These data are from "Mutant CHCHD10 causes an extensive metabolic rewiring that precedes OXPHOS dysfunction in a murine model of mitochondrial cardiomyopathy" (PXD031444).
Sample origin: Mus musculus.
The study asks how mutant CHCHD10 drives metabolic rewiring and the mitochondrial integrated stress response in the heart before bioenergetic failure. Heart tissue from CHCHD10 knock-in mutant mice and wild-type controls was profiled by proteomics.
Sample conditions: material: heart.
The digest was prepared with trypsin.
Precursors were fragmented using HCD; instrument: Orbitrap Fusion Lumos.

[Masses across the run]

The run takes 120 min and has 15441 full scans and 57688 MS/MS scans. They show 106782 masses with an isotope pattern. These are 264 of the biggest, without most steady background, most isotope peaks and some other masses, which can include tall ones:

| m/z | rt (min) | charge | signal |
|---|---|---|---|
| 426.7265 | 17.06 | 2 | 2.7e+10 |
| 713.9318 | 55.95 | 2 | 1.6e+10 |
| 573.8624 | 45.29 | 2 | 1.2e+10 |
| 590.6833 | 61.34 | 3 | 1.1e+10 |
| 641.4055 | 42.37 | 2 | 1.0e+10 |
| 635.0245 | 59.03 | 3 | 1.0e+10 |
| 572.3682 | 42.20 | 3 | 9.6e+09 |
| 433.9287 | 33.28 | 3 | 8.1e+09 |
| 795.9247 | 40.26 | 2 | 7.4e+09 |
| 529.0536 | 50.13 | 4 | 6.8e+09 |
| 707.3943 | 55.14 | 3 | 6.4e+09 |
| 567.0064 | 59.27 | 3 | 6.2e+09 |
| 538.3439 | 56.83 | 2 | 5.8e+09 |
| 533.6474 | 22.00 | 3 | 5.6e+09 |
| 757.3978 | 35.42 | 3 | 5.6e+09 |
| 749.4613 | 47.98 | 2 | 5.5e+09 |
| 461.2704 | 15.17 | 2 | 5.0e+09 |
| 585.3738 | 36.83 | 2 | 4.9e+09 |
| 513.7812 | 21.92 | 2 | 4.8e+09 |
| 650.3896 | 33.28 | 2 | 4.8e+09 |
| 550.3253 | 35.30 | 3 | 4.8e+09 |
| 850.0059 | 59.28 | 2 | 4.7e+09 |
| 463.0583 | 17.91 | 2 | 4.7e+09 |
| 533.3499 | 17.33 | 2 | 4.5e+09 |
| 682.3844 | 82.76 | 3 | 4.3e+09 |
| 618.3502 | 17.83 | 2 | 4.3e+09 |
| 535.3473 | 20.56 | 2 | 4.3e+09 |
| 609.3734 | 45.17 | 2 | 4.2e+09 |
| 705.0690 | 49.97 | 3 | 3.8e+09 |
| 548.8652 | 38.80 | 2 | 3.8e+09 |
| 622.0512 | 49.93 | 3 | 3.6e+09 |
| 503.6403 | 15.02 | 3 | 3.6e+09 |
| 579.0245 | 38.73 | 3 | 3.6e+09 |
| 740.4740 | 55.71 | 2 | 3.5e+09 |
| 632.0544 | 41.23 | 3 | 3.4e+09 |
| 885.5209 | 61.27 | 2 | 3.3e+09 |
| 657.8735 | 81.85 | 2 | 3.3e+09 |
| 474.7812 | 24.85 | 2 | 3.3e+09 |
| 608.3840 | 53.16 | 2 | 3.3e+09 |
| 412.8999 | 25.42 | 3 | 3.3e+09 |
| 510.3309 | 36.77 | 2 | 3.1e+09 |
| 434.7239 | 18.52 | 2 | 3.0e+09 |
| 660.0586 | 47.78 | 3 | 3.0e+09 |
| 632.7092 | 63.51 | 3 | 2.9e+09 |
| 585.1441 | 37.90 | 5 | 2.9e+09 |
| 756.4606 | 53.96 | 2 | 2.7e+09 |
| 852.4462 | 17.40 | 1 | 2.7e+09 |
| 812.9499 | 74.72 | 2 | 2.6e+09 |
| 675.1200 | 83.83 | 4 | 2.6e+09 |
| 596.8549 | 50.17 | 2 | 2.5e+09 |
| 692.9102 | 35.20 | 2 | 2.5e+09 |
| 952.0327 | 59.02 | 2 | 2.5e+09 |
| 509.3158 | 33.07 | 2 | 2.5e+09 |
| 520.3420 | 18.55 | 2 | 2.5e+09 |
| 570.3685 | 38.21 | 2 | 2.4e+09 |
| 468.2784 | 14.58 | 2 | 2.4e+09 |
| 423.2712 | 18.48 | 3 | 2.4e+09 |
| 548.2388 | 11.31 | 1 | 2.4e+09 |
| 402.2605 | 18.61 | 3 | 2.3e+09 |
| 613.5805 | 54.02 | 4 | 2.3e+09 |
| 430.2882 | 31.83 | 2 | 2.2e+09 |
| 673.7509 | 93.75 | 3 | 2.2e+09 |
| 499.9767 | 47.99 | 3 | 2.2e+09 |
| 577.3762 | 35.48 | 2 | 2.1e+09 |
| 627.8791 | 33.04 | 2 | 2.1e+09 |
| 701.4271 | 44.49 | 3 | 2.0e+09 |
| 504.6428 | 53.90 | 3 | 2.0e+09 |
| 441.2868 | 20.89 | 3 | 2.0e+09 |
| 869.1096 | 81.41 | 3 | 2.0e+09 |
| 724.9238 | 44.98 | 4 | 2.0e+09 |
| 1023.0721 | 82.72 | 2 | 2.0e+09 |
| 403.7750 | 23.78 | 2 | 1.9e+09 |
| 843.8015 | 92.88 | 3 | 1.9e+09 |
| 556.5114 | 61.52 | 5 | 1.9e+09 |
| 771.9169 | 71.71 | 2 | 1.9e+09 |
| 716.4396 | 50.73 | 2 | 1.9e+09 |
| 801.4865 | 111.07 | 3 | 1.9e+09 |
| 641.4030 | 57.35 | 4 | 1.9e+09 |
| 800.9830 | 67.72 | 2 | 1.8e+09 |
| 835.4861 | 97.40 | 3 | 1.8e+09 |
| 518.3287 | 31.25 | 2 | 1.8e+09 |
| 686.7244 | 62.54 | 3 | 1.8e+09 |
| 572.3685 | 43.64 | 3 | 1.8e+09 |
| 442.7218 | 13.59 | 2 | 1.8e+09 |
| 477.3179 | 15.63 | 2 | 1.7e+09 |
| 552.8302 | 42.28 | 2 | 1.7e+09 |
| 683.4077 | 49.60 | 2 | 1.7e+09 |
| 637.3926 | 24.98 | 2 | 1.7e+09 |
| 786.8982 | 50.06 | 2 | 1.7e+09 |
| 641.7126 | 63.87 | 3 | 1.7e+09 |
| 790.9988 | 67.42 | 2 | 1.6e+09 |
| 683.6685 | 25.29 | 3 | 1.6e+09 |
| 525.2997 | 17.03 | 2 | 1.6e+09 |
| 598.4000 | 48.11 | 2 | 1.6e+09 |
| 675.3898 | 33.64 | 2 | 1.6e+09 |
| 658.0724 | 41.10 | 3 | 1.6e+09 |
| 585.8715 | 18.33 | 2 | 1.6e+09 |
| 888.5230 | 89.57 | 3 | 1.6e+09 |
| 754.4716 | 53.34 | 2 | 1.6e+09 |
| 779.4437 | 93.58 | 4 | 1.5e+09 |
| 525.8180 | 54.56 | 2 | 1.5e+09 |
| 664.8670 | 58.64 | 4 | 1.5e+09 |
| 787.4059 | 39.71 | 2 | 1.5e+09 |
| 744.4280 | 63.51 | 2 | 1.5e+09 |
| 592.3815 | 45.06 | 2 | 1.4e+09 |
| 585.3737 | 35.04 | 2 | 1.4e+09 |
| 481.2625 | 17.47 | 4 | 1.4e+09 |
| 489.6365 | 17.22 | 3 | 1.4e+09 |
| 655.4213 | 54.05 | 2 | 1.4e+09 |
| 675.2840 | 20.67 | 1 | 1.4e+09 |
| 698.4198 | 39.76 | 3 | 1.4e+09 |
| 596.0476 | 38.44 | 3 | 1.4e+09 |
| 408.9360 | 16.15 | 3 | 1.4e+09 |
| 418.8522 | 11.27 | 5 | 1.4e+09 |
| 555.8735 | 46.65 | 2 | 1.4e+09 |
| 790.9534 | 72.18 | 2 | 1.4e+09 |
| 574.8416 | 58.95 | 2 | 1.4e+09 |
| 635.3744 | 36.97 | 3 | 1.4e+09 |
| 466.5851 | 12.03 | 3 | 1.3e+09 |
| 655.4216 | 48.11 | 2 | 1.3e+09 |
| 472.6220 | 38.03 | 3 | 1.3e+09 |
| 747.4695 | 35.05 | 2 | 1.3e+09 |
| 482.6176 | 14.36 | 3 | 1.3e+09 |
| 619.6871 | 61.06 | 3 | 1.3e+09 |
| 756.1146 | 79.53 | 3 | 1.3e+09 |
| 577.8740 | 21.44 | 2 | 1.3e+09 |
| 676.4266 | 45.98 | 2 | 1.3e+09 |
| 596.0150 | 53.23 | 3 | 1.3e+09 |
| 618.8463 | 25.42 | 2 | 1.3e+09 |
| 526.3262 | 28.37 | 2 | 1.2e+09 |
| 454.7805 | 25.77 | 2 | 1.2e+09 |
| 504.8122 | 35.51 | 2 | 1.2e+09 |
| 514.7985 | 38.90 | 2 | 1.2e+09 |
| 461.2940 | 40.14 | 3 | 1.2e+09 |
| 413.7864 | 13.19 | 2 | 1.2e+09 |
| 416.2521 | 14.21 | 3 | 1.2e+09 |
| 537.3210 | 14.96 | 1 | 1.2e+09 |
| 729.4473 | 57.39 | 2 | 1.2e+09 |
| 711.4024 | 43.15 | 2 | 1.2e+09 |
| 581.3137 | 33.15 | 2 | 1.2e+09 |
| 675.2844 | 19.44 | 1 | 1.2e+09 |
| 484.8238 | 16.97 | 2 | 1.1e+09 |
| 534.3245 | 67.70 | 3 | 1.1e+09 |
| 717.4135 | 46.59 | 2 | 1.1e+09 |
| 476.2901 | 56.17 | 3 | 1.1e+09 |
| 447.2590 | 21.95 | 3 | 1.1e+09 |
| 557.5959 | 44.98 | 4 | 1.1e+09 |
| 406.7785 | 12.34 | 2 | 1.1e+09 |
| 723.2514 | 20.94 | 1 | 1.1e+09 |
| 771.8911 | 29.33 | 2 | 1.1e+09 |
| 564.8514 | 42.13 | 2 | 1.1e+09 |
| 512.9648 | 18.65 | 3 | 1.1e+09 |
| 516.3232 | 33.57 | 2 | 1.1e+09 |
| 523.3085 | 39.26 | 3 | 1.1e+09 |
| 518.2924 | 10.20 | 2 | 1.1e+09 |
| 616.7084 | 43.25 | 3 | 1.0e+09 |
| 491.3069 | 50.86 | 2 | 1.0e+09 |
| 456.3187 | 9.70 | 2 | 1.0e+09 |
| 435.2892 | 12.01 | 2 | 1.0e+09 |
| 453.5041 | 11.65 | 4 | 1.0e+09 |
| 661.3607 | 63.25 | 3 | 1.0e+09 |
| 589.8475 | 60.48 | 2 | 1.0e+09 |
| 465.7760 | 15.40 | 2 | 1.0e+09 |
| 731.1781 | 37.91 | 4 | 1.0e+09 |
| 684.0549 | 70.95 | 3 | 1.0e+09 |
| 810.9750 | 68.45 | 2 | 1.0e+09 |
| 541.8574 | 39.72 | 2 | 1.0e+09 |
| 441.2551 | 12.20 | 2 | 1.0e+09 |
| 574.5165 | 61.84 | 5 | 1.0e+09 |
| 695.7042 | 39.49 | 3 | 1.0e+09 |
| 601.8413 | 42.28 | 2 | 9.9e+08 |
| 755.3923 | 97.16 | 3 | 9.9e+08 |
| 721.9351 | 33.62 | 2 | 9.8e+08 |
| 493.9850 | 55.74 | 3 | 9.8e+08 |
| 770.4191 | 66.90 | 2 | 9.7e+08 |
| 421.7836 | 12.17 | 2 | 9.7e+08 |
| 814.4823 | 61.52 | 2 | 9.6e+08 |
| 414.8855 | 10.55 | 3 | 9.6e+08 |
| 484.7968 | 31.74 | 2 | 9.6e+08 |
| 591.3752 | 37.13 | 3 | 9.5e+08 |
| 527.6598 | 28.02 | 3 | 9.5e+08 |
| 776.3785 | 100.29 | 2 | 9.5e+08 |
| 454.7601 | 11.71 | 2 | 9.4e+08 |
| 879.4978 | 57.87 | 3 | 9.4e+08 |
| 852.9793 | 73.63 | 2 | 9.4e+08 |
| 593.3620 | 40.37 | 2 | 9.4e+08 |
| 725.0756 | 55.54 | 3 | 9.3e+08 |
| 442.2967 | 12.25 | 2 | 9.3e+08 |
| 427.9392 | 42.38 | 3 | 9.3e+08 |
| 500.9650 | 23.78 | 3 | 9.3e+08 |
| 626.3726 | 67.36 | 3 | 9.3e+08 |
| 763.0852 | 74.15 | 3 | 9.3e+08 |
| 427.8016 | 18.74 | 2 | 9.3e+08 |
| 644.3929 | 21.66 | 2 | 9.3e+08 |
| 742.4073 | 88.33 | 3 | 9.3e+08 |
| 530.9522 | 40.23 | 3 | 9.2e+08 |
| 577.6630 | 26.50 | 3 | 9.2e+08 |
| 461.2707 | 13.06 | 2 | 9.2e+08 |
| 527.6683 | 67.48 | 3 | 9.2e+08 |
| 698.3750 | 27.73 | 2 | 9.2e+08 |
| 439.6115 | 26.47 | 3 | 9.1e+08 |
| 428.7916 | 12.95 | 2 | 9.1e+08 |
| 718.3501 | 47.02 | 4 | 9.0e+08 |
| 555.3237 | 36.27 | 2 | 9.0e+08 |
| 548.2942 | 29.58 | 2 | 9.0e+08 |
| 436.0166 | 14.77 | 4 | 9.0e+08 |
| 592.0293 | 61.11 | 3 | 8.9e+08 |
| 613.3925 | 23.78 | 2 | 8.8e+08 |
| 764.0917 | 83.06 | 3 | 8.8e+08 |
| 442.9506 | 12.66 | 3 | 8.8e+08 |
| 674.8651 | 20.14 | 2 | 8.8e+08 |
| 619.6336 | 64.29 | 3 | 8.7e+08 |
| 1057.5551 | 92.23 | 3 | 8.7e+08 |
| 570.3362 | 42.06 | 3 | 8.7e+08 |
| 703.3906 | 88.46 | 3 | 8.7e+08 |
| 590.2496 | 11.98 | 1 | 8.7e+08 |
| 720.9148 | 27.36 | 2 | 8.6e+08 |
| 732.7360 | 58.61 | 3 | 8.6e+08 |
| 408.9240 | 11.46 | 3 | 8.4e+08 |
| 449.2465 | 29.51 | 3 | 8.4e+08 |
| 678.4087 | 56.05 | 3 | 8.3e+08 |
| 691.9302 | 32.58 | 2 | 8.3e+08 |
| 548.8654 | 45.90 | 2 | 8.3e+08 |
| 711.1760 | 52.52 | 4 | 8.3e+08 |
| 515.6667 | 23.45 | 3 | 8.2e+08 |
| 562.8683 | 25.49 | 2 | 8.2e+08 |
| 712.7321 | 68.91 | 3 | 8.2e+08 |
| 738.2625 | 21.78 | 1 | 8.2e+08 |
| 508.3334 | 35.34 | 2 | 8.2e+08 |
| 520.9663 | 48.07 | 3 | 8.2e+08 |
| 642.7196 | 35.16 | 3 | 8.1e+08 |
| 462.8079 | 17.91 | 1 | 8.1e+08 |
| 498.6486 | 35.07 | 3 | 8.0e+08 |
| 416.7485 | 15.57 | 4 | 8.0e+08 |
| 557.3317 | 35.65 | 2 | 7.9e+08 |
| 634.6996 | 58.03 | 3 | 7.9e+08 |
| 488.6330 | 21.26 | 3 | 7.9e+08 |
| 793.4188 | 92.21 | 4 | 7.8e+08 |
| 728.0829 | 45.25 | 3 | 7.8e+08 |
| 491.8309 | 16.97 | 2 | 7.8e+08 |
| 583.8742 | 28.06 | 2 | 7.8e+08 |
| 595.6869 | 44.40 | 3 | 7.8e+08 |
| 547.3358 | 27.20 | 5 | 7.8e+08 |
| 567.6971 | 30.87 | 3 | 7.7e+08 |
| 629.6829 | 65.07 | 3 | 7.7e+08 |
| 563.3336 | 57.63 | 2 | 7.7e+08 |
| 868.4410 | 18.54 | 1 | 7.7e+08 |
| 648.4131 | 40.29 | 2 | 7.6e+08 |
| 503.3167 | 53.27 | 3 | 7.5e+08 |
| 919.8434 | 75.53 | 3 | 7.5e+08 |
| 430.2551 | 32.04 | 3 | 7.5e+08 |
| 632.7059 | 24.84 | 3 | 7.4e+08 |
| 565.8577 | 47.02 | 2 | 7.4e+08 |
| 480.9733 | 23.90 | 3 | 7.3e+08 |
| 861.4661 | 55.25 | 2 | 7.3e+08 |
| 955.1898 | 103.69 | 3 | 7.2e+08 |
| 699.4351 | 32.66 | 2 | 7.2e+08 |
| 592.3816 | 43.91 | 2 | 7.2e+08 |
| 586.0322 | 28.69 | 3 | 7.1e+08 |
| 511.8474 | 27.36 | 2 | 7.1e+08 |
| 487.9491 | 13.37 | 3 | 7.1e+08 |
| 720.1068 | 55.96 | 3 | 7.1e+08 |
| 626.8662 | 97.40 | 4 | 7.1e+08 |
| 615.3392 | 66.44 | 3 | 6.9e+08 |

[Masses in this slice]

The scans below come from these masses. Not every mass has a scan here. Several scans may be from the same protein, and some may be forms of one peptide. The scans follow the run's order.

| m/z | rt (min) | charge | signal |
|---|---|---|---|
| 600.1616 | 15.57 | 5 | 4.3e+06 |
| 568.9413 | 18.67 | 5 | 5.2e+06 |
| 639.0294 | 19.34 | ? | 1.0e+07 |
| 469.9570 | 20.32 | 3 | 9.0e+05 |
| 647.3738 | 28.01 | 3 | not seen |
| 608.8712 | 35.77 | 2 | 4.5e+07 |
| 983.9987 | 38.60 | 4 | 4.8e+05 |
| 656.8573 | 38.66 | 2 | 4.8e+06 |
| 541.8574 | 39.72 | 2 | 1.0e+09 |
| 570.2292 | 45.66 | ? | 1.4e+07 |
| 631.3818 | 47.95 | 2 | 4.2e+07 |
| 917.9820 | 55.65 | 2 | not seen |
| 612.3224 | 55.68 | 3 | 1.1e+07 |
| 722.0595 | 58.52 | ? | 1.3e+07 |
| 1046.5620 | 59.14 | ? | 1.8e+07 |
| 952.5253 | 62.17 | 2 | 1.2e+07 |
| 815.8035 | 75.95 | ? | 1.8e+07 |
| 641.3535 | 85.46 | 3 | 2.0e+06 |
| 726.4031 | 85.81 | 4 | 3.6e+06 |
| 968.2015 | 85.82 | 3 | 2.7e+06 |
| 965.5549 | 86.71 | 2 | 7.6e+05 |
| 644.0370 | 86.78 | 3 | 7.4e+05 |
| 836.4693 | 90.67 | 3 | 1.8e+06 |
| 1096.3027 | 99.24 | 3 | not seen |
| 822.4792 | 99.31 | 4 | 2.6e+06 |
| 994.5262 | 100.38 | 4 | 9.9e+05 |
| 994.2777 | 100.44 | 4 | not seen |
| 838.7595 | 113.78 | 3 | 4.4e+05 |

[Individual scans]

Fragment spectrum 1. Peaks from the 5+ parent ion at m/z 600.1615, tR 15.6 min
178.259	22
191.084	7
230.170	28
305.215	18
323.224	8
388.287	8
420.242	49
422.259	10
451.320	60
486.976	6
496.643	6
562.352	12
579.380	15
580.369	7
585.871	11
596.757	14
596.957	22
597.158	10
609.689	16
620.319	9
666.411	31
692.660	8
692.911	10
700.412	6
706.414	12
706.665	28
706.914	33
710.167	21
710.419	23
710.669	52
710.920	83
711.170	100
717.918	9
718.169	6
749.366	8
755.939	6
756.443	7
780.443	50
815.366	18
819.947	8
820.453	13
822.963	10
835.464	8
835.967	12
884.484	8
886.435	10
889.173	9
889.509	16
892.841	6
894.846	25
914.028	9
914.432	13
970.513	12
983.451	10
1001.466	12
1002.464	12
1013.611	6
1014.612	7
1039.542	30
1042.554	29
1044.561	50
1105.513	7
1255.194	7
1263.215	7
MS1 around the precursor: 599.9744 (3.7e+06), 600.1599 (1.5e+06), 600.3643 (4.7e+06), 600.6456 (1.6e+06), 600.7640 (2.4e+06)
Interpretation: (tmtpro)-RRPENPK(tmtpro)PQDGK(tmtpro)ETK(tmtpro), 90%
From: Y-box-binding protein 1 (Ybx1, P62960)
Ion assignments:
y1 451.320
y5^2 585.871
y8^2 755.939
b4^2 422.259
b10^2 914.028
b10^3 609.689
precursor-NH3^5 596.757
whole tag 305.215
precursor-NH3^5 13C 596.957
precursor-NH3^5 13C2 597.158
y8^2 13C 756.443

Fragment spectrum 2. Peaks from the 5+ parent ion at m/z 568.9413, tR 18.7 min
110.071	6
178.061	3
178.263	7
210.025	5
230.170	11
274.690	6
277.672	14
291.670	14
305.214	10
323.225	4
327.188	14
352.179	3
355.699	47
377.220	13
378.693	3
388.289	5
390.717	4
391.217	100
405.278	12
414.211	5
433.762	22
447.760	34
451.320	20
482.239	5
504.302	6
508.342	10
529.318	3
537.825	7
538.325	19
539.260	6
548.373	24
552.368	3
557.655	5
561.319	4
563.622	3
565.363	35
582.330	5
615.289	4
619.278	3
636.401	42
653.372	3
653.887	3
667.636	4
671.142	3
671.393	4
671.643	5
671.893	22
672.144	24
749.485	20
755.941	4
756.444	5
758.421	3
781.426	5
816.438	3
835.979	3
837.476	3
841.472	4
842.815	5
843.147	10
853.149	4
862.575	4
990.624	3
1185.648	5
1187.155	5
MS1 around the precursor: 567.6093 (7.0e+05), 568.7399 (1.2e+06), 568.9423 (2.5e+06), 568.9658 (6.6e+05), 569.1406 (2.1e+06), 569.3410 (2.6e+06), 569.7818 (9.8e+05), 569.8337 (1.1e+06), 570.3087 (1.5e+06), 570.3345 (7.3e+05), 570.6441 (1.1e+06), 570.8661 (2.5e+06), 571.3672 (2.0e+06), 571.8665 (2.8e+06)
Compared with scan 1, this peptide measures about 156.10 Da lighter. Shared peaks include that scan's y1 and y8^2. Shifted by that mass, divided by the ion's charge: that scan's b10^2 to 835.979 (b9^2 here), b10^3 to 557.655 (b9^3 here).
Interpretation: (tmtpro)-RPENPK(tmtpro)PQDGK(tmtpro)ETK(tmtpro), 90%
From: Y-box-binding protein 1 (Ybx1, P62960)
Ion assignments:
y1 451.320
y2 552.368
y8^2 755.941
y8^3 504.302
b9^2 835.979
b9^3 557.655
whole tag 305.214
y8^2 13C 756.444

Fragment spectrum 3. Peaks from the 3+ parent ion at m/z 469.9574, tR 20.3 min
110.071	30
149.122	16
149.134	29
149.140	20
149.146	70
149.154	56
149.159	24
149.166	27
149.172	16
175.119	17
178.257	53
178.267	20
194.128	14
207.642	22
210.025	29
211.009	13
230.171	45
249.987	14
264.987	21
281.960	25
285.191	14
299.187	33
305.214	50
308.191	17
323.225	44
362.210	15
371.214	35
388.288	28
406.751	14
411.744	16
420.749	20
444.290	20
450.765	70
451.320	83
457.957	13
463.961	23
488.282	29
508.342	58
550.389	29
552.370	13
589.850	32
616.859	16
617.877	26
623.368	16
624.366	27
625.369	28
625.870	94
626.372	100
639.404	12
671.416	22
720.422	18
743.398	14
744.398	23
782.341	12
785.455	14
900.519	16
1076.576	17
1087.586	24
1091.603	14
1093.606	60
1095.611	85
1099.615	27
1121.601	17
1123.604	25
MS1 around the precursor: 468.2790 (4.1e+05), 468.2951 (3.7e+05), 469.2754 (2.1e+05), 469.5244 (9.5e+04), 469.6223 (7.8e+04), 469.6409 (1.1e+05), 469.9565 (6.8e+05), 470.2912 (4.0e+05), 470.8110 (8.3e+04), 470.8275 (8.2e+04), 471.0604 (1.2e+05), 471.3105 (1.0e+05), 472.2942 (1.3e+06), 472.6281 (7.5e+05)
Interpretation: (tmtpro)-RLNPDGK(tmtpro), 70%
From: DnaJ homolog subfamily B member 1 (Dnajb1, Q9QYJ3), if the peptide is right
Ion assignments:
y1 451.320
y2 508.342
y3 623.368
y4 720.422
b5 900.519
b5^2 450.765
b3-NH3 671.416
whole tag 305.214

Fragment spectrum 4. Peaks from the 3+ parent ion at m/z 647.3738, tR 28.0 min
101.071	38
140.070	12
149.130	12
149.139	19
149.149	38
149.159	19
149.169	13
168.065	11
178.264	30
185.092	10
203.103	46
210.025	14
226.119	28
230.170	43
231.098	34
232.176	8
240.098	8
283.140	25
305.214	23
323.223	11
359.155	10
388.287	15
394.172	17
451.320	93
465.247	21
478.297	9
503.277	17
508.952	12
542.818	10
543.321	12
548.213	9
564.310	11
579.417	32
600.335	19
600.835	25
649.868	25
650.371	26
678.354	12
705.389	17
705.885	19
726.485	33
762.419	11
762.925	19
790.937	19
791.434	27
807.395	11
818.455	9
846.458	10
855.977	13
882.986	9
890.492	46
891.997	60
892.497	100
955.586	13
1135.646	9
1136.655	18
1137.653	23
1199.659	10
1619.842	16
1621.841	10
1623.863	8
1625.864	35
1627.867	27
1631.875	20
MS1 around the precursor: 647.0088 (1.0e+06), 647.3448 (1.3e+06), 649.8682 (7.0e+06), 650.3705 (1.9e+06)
Interpretation: (tmtpro)-C(cam)VNESYK(tmtpro)K(tmtpro), 90%
From: Palmitoyl-protein thioesterase 1 (Ppt1, O88531)
Ion assignments:
y1 451.320
b1 465.247
b2 564.310
b3 678.354
b4 807.395
a3 650.371
whole tag 305.214

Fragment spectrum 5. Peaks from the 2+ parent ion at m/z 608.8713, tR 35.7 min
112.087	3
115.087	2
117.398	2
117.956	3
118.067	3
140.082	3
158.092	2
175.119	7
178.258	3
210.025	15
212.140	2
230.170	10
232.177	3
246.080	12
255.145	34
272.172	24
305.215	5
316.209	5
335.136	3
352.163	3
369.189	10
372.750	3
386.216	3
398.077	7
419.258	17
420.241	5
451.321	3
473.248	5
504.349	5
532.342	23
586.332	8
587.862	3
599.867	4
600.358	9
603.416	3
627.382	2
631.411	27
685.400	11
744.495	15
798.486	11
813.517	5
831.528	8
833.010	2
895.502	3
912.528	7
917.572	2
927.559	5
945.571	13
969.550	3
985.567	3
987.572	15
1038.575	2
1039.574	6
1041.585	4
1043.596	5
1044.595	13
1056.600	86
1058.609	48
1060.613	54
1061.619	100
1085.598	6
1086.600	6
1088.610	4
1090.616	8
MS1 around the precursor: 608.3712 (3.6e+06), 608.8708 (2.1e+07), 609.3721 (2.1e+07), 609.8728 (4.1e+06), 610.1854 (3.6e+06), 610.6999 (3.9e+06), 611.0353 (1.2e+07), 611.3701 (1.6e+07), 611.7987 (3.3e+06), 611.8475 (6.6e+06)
Interpretation: (tmtpro)-NIVLSNPR, 99%
From: Enoyl-CoA hydratase domain-containing protein 3, mitochondrial (Echdc3, Q9D7J9)
Ion assignments:
y1 175.119
y2 272.172
y3 386.216
y4 473.248
y5 586.332
y6 685.400
y7 798.486
b1 419.258
b2 532.342
b3 631.411
b4 744.495
b5 831.528
b6 945.571
y1-NH3 158.092
y2-NH3 255.145
y3-NH3 369.189
b5-H2O 813.517
b6-H2O 927.559
a2 504.349
a3 603.416
a6 917.572
precursor-H2O^2 599.867
precursor-NH3^2 600.358
Imm-R-NH3 112.087
whole tag 305.215

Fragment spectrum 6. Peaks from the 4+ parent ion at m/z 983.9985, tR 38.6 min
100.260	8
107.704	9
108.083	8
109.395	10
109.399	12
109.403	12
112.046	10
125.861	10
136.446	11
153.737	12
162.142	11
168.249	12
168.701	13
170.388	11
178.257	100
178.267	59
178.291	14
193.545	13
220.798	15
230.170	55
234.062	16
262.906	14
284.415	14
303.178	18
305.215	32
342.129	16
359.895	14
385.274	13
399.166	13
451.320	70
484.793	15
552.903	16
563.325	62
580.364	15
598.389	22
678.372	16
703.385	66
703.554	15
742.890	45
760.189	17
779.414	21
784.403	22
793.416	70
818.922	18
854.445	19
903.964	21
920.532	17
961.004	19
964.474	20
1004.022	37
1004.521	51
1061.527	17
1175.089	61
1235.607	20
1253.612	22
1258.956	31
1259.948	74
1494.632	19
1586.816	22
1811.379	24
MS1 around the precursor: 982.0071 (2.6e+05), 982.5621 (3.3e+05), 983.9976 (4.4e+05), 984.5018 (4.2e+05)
Interpretation: (tmtpro)-SK(tmtpro)EGDTEETPEDSLTAGGDTGGREPVEEK(tmtpro), 90%
From: General transcription factor 3C polypeptide 4 (Gtf3c4, Q8BMQ2)
Ion assignments:
y1 451.320
y2 580.364
y10^2 703.385
y15^2 903.964
y17^2 1004.022
y18^2 1061.527
b5^2 563.325
b7^2 678.372
b8^2 742.890
b9^2 793.416
b9-H2O^2 784.403
int(PED) 342.129
whole tag 305.215
y17^2 13C 1004.521

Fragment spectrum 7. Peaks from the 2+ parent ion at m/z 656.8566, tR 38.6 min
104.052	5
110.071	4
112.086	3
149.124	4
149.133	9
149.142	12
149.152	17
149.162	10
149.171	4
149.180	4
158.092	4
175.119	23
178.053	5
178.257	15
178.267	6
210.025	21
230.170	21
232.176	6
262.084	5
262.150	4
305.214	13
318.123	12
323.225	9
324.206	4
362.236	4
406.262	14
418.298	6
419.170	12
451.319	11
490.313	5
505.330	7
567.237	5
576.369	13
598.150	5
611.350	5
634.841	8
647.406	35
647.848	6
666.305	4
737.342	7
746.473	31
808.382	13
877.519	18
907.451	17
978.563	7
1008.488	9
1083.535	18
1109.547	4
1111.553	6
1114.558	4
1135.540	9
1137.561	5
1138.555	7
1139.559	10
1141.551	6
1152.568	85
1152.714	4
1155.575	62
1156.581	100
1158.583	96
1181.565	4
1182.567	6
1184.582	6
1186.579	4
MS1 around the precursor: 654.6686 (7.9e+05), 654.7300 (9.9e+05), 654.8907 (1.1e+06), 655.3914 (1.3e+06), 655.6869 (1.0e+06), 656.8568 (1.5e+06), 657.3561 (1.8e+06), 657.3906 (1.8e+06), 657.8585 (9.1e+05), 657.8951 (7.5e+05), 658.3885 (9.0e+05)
Interpretation: (tmtpro)-TVAAVMTC(cam)R, 99%
From: ER membrane protein complex subunit 1 (Emc1, Q8C7X2)
Ion assignments:
y1 175.119
y4 567.237
y5 666.305
y6 737.342
y7 808.382
y8 907.451
b1 406.262
b2 505.330
b3 576.369
b4 647.406
b5 746.473
b6 877.519
b7 978.563
y1-NH3 158.092
y2-NH3 318.123
y3-NH3 419.170
precursor-H2O^2 647.848
Imm-M 104.052
Imm-R-NH3 112.086
whole tag 305.214

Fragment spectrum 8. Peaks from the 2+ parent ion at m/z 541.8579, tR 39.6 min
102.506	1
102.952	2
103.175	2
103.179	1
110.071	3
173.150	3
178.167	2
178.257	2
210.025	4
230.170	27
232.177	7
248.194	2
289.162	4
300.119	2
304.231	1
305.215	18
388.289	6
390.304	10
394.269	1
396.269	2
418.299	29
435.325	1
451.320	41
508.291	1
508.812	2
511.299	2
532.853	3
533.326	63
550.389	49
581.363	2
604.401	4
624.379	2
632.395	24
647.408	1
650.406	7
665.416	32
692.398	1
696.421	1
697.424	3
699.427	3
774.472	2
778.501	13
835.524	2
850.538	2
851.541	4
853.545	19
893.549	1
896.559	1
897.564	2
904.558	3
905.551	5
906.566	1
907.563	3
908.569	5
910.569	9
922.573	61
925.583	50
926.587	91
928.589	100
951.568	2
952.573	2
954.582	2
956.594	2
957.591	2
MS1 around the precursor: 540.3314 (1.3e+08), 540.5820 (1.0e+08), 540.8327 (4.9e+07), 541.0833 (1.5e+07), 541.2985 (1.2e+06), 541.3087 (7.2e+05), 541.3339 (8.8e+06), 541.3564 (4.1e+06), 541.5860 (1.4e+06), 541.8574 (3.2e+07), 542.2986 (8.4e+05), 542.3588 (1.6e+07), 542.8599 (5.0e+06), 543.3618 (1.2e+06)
Interpretation: no reliable match

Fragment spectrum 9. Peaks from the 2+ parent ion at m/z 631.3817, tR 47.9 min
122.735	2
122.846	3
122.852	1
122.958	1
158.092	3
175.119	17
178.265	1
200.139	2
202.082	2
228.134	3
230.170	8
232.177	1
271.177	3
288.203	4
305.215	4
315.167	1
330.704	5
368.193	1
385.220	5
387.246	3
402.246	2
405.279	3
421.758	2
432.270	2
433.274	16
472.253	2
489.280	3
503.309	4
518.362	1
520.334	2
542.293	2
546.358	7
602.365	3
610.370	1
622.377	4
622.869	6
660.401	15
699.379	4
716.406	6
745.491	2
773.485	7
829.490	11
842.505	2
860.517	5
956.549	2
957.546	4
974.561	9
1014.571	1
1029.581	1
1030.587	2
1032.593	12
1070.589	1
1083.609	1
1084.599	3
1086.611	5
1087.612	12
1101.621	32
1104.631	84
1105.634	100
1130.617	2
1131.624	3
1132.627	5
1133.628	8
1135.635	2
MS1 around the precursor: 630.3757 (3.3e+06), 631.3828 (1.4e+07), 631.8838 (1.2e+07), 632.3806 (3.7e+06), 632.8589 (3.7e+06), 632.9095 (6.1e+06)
Interpretation: (tmtpro)-QINLSNIR, 99%
From: Staphylococcal nuclease domain-containing protein 1 (Snd1, Q78PY7)
Ion assignments:
y1 175.119
y2 288.203
y3 402.246
y4 489.280
y5 602.365
y6 716.406
y7 829.490
b1 433.274
b2 546.358
b3 660.401
b4 773.485
b5 860.517
b6 974.561
y1-NH3 158.092
y2-NH3 271.177
y3-NH3 385.220
y4-NH3 472.253
y6-NH3 699.379
b5-H2O 842.505
b6-H2O 956.549
a1 405.279
a2 518.362
a4 745.491
precursor-H2O^2 622.377
precursor-NH3^2 622.869
int(NLS) 315.167
whole tag 305.215

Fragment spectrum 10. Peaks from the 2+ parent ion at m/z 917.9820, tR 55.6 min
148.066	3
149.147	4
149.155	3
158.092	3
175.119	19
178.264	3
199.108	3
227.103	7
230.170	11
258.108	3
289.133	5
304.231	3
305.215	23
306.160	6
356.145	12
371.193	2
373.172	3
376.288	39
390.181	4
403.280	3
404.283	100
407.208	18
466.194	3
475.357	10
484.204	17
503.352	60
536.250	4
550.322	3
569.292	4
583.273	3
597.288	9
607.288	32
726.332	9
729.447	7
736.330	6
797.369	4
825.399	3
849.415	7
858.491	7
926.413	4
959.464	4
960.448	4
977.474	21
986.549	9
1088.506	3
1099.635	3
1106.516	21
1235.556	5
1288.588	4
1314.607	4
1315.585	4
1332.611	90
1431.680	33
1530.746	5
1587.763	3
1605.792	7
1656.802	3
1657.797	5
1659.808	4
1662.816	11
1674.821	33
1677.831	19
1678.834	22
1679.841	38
Interpretation: (tmtpro)-VVPEEQLEAETMR, 99%
From: Enoyl-CoA hydratase domain-containing protein 3, mitochondrial (Echdc3, Q9D7J9)
Ion assignments:
y1 175.119
y2 306.160
y3 407.208
y4 536.250
y5 607.288
y6 736.330
y7 849.415
y8 977.474
y9 1106.516
y10 1235.556
y11 1332.611
y12 1431.680
b1 404.283
b2 503.352
b4 729.447
b5 858.491
b6 986.549
b7 1099.635
y1-NH3 158.092
y2-NH3 289.133
y3-NH3 390.181
y8-H2O 959.464
y8-NH3 960.448
y9-H2O 1088.506
y11-H2O 1314.607
y11-NH3 1315.585
a1 376.288
a2 475.357
int(PE-CO) 199.108
int(PE) 227.103
int(EQ) 258.108
int(PEE) 356.145
int(EQL) 371.193
int(PEEQ) 484.204
int(PEEQL) 597.288
int(PEEQLE) 726.332
whole tag 305.215

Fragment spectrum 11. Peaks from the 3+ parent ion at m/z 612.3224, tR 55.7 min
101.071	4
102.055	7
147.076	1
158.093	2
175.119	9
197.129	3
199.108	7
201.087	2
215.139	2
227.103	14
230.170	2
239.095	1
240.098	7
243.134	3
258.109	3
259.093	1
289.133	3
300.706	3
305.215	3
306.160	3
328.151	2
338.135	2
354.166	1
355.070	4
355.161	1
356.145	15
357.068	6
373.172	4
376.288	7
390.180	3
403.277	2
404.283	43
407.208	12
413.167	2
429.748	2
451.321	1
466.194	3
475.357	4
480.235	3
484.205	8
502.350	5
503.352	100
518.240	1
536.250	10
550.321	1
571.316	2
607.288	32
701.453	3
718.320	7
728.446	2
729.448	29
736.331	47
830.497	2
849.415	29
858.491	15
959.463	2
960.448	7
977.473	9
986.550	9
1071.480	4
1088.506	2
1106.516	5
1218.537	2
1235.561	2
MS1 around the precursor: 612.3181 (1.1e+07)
Same neutral mass as scan 10, at another charge and at about the same time. Shared peaks include scan 10's y3, y4, y5, y6, y7, y8, y9 and y10.
Interpretation: (tmtpro)-VVPEEQLEAETMR, 99%
From: Enoyl-CoA hydratase domain-containing protein 3, mitochondrial (Echdc3, Q9D7J9)
Ion assignments:
y1 175.119
y2 306.160
y3 407.208
y4 536.250
y5 607.288
y6 736.331
y7 849.415
y8 977.473
y9 1106.516
y10 1235.561
b1 404.283
b2 503.352
b4 729.448
b5 858.491
b6 986.550
y1-NH3 158.093
y2-NH3 289.133
y3-NH3 390.180
y4-H2O 518.240
y6-H2O 718.320
y8-H2O 959.463
y8-NH3 960.448
y8-H2O^2 480.235
y9-H2O 1088.506
y10-NH3 1218.537
a1 376.288
a2 475.357
a4 701.453
a5 830.497
int(VP) 197.129
int(PE-CO) 199.108
int(EA) 201.087
int(LE-CO) 215.139
int(PE) 227.103
int(EQ-H2O) 240.098
int(LE) 243.134
int(EQ) 258.109
int(EE) 259.093
int(PEE-H2O) 338.135
int(PEE) 356.145
int(PEEQ) 484.205
Imm-Q 101.071
Imm-E 102.055
whole tag 305.215

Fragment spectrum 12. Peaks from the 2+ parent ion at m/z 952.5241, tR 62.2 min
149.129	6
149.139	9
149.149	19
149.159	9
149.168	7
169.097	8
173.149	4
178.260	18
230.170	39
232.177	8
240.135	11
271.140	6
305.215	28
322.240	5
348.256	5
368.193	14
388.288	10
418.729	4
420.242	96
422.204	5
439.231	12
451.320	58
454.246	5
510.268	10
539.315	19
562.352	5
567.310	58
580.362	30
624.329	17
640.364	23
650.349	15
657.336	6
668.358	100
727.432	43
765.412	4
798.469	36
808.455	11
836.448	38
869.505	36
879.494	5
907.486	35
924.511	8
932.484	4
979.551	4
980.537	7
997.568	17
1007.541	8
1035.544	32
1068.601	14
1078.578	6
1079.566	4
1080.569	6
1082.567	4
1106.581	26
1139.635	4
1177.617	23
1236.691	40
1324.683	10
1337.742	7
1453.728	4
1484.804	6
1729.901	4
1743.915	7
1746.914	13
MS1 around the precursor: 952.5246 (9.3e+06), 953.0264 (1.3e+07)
Interpretation: (tmtpro)-DFMRNWGIEK(tmtpro), 40%
From: Serine palmitoyltransferase 3 (Sptlc3, Q8BG54), if the peptide is right
Ion assignments:
y1 451.320
y2 580.362
y8 1337.742
y9 1484.804
b1 420.242
b2 567.310
b8 1324.683
b9 1453.728
y2-H2O 562.352
b4-H2O 836.448
a2 539.315
whole tag 305.215

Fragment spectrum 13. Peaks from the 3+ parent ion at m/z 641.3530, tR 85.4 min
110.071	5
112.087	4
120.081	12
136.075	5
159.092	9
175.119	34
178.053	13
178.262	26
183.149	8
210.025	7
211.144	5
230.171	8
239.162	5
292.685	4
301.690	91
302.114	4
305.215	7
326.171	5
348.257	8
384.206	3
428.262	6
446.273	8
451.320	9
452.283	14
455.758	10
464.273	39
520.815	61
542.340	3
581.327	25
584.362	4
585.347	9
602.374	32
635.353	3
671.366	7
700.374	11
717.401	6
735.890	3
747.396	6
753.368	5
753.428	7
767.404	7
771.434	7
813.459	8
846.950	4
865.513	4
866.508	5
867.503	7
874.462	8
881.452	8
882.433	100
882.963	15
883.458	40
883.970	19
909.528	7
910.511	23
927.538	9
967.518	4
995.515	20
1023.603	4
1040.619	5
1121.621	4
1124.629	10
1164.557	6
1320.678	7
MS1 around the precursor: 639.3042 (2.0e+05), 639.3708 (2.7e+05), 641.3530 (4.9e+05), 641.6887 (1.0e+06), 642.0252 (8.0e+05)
Interpretation: (tmtpro)-FEWDLPLDGTLRR, 99%
From: Extended synaptotagmin-1 (Esyt1, Q3U7R1)
Ion assignments:
y1 175.119
y5 602.374
y5^2 301.690
y6 717.401
y8 927.538
y8^2 464.273
y9 1040.619
y9^2 520.815
y11^2 671.366
y12^2 735.890
b1 452.283
b2 581.327
b3 767.404
b4 882.433
b5 995.515
b8 1320.678
y5-H2O 584.362
y5-NH3 585.347
y5-H2O^2 292.685
y6-NH3 700.374
y7-NH3 813.459
y8-H2O 909.528
y8-NH3 910.511
y8-NH3^2 455.758
y9-NH3 1023.603
a5 967.518
precursor-H2O^3 635.353
int(LP-CO) 183.149
int(LP) 211.144
int(WD) 302.114
int(DLP) 326.171
int(GTLR) 428.262
Imm-R-NH3 112.087
Imm-F 120.081
Imm-W 159.092
whole tag 305.215

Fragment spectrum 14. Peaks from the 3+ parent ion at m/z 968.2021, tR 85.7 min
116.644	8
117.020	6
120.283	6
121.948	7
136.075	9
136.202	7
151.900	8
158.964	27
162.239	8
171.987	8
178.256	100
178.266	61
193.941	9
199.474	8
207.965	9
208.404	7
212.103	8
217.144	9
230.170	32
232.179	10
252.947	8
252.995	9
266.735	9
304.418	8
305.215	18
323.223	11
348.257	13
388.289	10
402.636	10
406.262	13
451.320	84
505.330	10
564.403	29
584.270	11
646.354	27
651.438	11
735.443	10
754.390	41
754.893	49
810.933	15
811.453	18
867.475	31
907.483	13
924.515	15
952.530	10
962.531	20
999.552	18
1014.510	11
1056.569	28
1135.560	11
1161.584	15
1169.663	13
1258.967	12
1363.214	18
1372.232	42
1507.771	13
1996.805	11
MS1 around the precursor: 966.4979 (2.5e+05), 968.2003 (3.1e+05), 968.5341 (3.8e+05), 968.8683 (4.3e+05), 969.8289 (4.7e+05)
Interpretation: (tmtpro)-TVMVGDRLDTDILLGSTC(cam)SLK(tmtpro), 99%
From: Glycerol-3-phosphate phosphatase (Pgp, Q8CHP8)
Ion assignments:
y1 451.320
y2 564.403
y3 651.438
y6 999.552
y7 1056.569
y8 1169.663
b1 406.262
b2 505.330
b4 735.443
b6 907.483
b9^2 646.354
b11 1507.771
b11^2 754.390
b12^2 810.933
b13^2 867.475
b15^2 952.530
b19-NH3^2 1161.584
precursor-NH3^3 962.531
whole tag 305.215
b11^2 13C 754.893

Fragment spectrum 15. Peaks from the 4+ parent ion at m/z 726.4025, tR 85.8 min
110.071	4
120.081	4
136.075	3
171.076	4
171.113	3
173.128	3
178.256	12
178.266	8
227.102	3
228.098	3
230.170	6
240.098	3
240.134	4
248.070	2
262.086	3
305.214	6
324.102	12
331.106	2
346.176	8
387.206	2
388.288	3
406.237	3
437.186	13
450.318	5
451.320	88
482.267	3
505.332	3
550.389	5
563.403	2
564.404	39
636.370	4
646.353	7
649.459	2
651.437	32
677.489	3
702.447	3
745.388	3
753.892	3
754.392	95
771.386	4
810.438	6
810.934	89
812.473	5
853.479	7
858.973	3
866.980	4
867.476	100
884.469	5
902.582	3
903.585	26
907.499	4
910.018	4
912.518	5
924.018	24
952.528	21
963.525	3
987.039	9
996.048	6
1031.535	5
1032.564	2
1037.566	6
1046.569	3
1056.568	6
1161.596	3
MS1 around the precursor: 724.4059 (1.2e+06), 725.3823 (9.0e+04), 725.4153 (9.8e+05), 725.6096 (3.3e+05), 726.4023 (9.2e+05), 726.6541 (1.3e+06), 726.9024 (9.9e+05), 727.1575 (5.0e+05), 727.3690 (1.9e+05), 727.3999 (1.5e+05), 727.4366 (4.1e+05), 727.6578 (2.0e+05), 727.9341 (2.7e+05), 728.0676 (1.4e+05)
Same neutral mass as scan 14, at another charge and at about the same time. Recurring here: scan 14's b11^2, b12^2, b13^2, b15^2, y1, y2, y3 and y7.
Interpretation: (tmtpro)-TVMVGDRLDTDILLGSTC(cam)SLK(tmtpro), 99%
From: Glycerol-3-phosphate phosphatase (Pgp, Q8CHP8)
Ion assignments:
y1 451.320
y2 564.404
y3 651.437
y4^2 406.237
y5 912.518
y7 1056.568
b2 505.332
b3 636.370
b9^2 646.353
b11^2 754.392
b12^2 810.934
b13^2 867.476
b14^2 924.018
b15^2 952.528
b16^2 996.048
b17^2 1046.569
b11-H2O^2 745.388
b16-H2O^2 987.039
b17-H2O^2 1037.566
b19-NH3^2 1161.596
int(LG) 171.113
int(C(cam)S) 248.070
int(TC(cam)) 262.086
int(VMVG) 387.206
whole tag 305.214
Apparently also in the isolation window: (tmtpro)-DTSYLFITGPEVVK(tmtpro), 3+, precursor 726.42. Ions: y2 550.389, y3 649.459, b4 771.386, b5 884.469, b6 1031.535

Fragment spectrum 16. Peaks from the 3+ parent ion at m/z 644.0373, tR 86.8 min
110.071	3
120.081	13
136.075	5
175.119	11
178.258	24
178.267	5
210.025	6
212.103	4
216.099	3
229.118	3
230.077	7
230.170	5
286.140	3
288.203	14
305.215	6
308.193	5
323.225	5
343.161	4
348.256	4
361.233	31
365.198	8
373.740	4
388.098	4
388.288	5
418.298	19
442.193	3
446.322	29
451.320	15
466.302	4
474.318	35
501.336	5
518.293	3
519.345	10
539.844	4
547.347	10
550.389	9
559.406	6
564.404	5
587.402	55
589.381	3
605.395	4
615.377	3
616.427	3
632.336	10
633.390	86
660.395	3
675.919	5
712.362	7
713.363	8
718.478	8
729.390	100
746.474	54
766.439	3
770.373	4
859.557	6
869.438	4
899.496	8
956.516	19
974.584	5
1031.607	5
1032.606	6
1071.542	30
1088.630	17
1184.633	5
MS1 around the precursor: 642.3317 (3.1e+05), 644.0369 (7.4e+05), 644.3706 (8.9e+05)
Interpretation: (tmtpro)-LTNILDGGIPNTELR, 99%
From: Peroxisomal acyl-coenzyme A oxidase 2 (Acox2, Q9QXD1)
Ion assignments:
y1 175.119
y2 288.203
y4 518.293
y5 632.336
y6 729.390
y6^2 365.198
y8 899.496
y9 956.516
y10 1071.542
y11 1184.633
b1 418.298
b2 519.345
b3 633.390
b4 746.474
b5 859.557
b6 974.584
b7 1031.607
b8 1088.630
y6-NH3 712.362
b2-H2O 501.336
b3-H2O 615.377
a3 605.395
a4 718.478
int(PN) 212.103
int(TN) 216.099
int(LD) 229.118
int(DGG) 230.077
int(LDG) 286.140
int(LDGG) 343.161
int(PNTE) 442.193
whole tag 305.215
b7 13C 1032.606

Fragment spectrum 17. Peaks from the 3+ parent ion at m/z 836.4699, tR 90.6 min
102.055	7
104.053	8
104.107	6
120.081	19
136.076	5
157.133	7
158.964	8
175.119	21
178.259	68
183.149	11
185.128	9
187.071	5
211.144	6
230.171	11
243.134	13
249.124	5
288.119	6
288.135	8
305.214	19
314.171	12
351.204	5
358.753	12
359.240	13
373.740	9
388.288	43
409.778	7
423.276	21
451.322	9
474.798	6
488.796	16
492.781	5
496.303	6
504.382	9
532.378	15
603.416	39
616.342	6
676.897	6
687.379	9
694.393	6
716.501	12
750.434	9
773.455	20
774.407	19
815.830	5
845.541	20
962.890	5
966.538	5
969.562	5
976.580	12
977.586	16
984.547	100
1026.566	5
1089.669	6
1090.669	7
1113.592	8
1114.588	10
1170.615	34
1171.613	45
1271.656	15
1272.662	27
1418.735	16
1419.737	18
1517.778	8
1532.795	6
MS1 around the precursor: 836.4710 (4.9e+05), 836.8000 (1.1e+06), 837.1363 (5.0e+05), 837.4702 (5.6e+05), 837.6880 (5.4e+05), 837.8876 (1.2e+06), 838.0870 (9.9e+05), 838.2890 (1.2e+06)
Interpretation: K(tmtpro)VALEMLFTGEPISAQEALR, 98%
From: Enoyl-CoA hydratase domain-containing protein 3, mitochondrial (Echdc3, Q9D7J9)
Ion assignments:
y1 175.119
y3 359.240
y5 616.342
y6 687.379
y7 774.407
y9 984.547
y9^2 492.781
y10 1113.592
y11 1170.615
y12 1271.656
y13 1418.735
b2 532.378
b3 603.416
b4 716.501
b4^2 358.753
b5 845.541
b5^2 423.276
b6 976.580
b6^2 488.796
b7 1089.669
y9-H2O 966.538
a2 504.382
int(AL-CO) 157.133
int(PI-CO) 183.149
int(AL) 185.128
int(GE) 187.071
int(PI) 211.144
int(LE) 243.134
int(FT) 249.124
int(TGE) 288.119
int(ALE) 314.171
Imm-E 102.055
Imm-M 104.053
Imm-F 120.081
whole tag 305.214
b7 13C 1090.669
y10 13C 1114.588
y11 13C 1171.613
y13 13C 1419.737

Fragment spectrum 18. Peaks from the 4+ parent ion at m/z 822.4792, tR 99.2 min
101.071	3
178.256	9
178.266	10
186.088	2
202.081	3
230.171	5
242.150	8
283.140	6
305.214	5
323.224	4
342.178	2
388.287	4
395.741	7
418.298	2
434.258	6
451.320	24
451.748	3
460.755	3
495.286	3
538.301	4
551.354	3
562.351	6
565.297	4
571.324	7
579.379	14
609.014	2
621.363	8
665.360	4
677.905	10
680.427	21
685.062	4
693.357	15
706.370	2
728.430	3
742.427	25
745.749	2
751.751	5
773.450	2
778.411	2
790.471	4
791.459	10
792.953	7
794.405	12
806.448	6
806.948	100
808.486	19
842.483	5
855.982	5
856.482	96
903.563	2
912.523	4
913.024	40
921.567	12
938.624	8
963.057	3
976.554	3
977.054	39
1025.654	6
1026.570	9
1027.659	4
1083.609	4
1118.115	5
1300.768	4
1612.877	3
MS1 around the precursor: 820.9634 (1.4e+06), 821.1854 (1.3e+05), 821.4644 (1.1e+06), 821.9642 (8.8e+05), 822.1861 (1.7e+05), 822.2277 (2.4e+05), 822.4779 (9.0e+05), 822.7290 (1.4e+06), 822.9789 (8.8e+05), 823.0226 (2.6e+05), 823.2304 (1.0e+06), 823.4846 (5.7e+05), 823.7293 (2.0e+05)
Interpretation: (tmtpro)-LTPRPTAAELEEVLQVNSLIQTQK(tmtpro), 99%
From: Extended synaptotagmin-1 (Esyt1, Q3U7R1)
Ion assignments:
y1 451.320
y2 579.379
y3 680.427
y4 808.486
y5 921.567
b1 418.298
b9^2 621.363
b10^2 677.905
b11^2 742.427
b12 1612.877
b12^2 806.948
b13^2 856.482
b14^2 913.024
b15^2 977.054
b17^2 1083.609
y2-NH3 562.351
y4-H2O 790.471
y4-NH3 791.459
y4-H2O^2 395.741
y5-H2O 903.563
b18-H2O^2 1118.115
int(NS) 202.081
int(LQ) 242.150
int(QVN) 342.178
Imm-Q 101.071
whole tag 305.214

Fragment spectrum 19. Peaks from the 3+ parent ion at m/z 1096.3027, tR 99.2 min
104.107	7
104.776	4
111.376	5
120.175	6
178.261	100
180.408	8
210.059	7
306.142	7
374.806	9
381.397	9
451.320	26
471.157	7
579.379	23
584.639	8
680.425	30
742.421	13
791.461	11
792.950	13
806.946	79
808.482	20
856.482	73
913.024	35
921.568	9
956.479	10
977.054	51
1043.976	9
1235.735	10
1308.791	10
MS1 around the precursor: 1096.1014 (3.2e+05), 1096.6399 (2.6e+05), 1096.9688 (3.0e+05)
The same neutral mass as scan 18, in a different charge state and at about the same time. Shared peaks include scan 18's b13^2, b14^2, b15^2, y1, y2, y3, y4 and y5.
Interpretation: (tmtpro)-LTPRPTAAELEEVLQVNSLIQTQK(tmtpro), 90%
From: Extended synaptotagmin-1 (Esyt1, Q3U7R1)
Ion assignments:
y1 451.320
y2 579.379
y3 680.425
y4 808.482
y5 921.568
y8 1235.735
b11^2 742.421
b12^2 806.946
b13^2 856.482
b14^2 913.024
b15^2 977.054
y4-NH3 791.461

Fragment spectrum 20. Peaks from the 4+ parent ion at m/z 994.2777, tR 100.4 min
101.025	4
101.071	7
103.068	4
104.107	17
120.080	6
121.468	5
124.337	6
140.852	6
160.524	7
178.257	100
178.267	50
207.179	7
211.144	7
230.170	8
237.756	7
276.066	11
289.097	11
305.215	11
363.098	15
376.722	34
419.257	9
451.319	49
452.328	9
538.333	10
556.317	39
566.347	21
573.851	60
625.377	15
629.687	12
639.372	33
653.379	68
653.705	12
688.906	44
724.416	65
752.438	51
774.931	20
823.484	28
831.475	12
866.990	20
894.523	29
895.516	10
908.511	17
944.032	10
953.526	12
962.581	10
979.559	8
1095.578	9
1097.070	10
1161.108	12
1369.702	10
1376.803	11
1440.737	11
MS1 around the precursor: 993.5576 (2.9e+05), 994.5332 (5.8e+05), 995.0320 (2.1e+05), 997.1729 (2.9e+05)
Interpretation: (tmtpro)-NHPVPILAMVN(deam)GLATAAGC(cam)QLVASC(cam)DIAVASDK(tmtpro) selected as M+1, 90%
From: Enoyl-CoA hydratase domain-containing protein 3, mitochondrial (Echdc3, Q9D7J9)
Ion assignments:
y1 451.319
y2 566.347
y4 724.416
y5 823.484
y6 894.523
y10 1369.702
y11 1440.737
b1 419.257
b2 556.317
b4 752.438
b4^2 376.722
b6 962.581
b7^2 538.333
b8^2 573.851
b9^2 639.372
b10 1376.803
b10^2 688.906
b12^2 774.931
b13^2 831.475
b14^2 866.990
b19^2 1097.070
b20^2 1161.108
b15-H2O^2 908.511
b16-H2O^2 944.032
a3 625.377
int(PI) 211.144
int(C(cam)D) 276.066
int(C(cam)Q) 289.097
int(SC(cam)D) 363.098
Imm-Q 101.071
whole tag 305.215

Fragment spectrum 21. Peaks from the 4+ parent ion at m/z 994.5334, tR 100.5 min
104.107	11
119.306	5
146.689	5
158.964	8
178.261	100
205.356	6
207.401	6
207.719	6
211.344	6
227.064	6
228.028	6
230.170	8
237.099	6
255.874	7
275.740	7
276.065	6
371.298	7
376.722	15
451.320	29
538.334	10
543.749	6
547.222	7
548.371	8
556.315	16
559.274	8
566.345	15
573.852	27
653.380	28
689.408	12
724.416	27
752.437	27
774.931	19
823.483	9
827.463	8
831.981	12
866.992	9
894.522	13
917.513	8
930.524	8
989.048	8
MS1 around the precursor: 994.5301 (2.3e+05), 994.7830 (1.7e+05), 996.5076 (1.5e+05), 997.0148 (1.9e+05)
Interpretation: (tmtpro)-NHPVPILAMVN(deam)GLATAAGC(cam)QLVASC(cam)DIAVASDK(tmtpro) selected as M+2, 90%
From: Enoyl-CoA hydratase domain-containing protein 3, mitochondrial (Echdc3, Q9D7J9)
Ion assignments:
y1 451.320
y2 566.345
y4 724.416
y5 823.483
y6 894.522
b2 556.315
b4 752.437
b4^2 376.722
b7^2 538.334
b8^2 573.852
b12^2 774.931
b14^2 866.992
b15^2 917.513
int(C(cam)D) 276.065

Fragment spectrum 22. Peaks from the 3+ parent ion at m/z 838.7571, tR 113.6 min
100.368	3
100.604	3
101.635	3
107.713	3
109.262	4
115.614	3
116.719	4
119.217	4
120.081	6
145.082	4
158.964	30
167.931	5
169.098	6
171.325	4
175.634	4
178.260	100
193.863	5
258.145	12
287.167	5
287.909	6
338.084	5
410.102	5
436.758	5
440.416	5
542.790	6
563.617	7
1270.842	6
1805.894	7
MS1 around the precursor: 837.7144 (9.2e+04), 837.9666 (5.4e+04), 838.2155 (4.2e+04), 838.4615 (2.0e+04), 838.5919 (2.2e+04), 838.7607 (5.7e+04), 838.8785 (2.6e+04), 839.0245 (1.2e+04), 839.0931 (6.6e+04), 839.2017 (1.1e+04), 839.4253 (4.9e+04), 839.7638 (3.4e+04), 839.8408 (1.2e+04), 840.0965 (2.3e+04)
Interpretation: unidentified

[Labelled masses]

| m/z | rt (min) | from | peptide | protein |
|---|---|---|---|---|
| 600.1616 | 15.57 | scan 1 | (tmtpro)-RRPENPK(tmtpro)PQDGK(tmtpro)ETK(tmtpro) | Ybx1 |
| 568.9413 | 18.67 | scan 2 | (tmtpro)-RPENPK(tmtpro)PQDGK(tmtpro)ETK(tmtpro) | Ybx1 |
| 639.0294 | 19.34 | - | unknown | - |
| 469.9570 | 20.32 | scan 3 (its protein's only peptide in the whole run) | (tmtpro)-RLNPDGK(tmtpro) (uncertain) | Dnajb1, if the peptide is right (rests on one peptide) |
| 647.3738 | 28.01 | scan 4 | (tmtpro)-C(cam)VNESYK(tmtpro)K(tmtpro) | Ppt1 |
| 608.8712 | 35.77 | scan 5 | (tmtpro)-NIVLSNPR | Echdc3 |
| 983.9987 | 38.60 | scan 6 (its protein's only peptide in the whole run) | (tmtpro)-SK(tmtpro)EGDTEETPEDSLTAGGDTGGREPVEEK(tmtpro) | Gtf3c4 (rests on one peptide) |
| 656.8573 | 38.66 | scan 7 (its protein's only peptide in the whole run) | (tmtpro)-TVAAVMTC(cam)R | Emc1 (rests on one peptide) |
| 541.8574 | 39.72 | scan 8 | unknown | - |
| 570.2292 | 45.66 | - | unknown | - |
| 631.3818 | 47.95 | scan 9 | (tmtpro)-QINLSNIR | Snd1 |
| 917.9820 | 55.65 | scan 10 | (tmtpro)-VVPEEQLEAETMR | Echdc3 |
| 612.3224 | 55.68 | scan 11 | (tmtpro)-VVPEEQLEAETMR | Echdc3 |
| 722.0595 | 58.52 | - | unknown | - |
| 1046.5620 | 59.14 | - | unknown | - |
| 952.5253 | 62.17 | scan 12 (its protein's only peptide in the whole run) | (tmtpro)-DFMRNWGIEK(tmtpro) (only a guess) | Sptlc3, if the peptide is right (rests on one peptide) |
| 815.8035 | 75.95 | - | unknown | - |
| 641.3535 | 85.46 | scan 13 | (tmtpro)-FEWDLPLDGTLRR | Esyt1 |
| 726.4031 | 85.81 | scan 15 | (tmtpro)-TVMVGDRLDTDILLGSTC(cam)SLK(tmtpro) | Pgp |
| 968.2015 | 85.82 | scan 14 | (tmtpro)-TVMVGDRLDTDILLGSTC(cam)SLK(tmtpro) | Pgp |
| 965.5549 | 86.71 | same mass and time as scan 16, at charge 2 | (tmtpro)-LTNILDGGIPNTELR | Acox2 |
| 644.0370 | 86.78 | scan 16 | (tmtpro)-LTNILDGGIPNTELR | Acox2 |
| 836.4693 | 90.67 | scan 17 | K(tmtpro)VALEMLFTGEPISAQEALR | Echdc3 |
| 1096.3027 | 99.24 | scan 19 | (tmtpro)-LTPRPTAAELEEVLQVNSLIQTQK(tmtpro) | Esyt1 |
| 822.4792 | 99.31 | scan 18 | (tmtpro)-LTPRPTAAELEEVLQVNSLIQTQK(tmtpro) | Esyt1 |
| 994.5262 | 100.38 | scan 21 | (tmtpro)-NHPVPILAMVN(deam)GLATAAGC(cam)QLVASC(cam)DIAVASDK(tmtpro) selected as M+2 | Echdc3 |
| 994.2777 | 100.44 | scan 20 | (tmtpro)-NHPVPILAMVN(deam)GLATAAGC(cam)QLVASC(cam)DIAVASDK(tmtpro) selected as M+1 | Echdc3 |
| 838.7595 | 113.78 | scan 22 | unknown | - |

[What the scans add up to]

- Scans 1 and 2: 2 peptides of Y-box-binding protein 1 (Ybx1, P62960). These scans cover residues 288-302 of its 322 residues.
- Scans 5, 10, 11, 17, 20 and 21: 4 peptides of Enoyl-CoA hydratase domain-containing protein 3, mitochondrial (Echdc3, Q9D7J9). These scans cover residues 58-65, 137-169, 197-216 and 223-235 of its 300 residues.
- Scans 13, 18 and 19: 2 peptides of Extended synaptotagmin-1 (Esyt1, Q3U7R1). These scans cover residues 755-778 and 1029-1041 of its 1092 residues.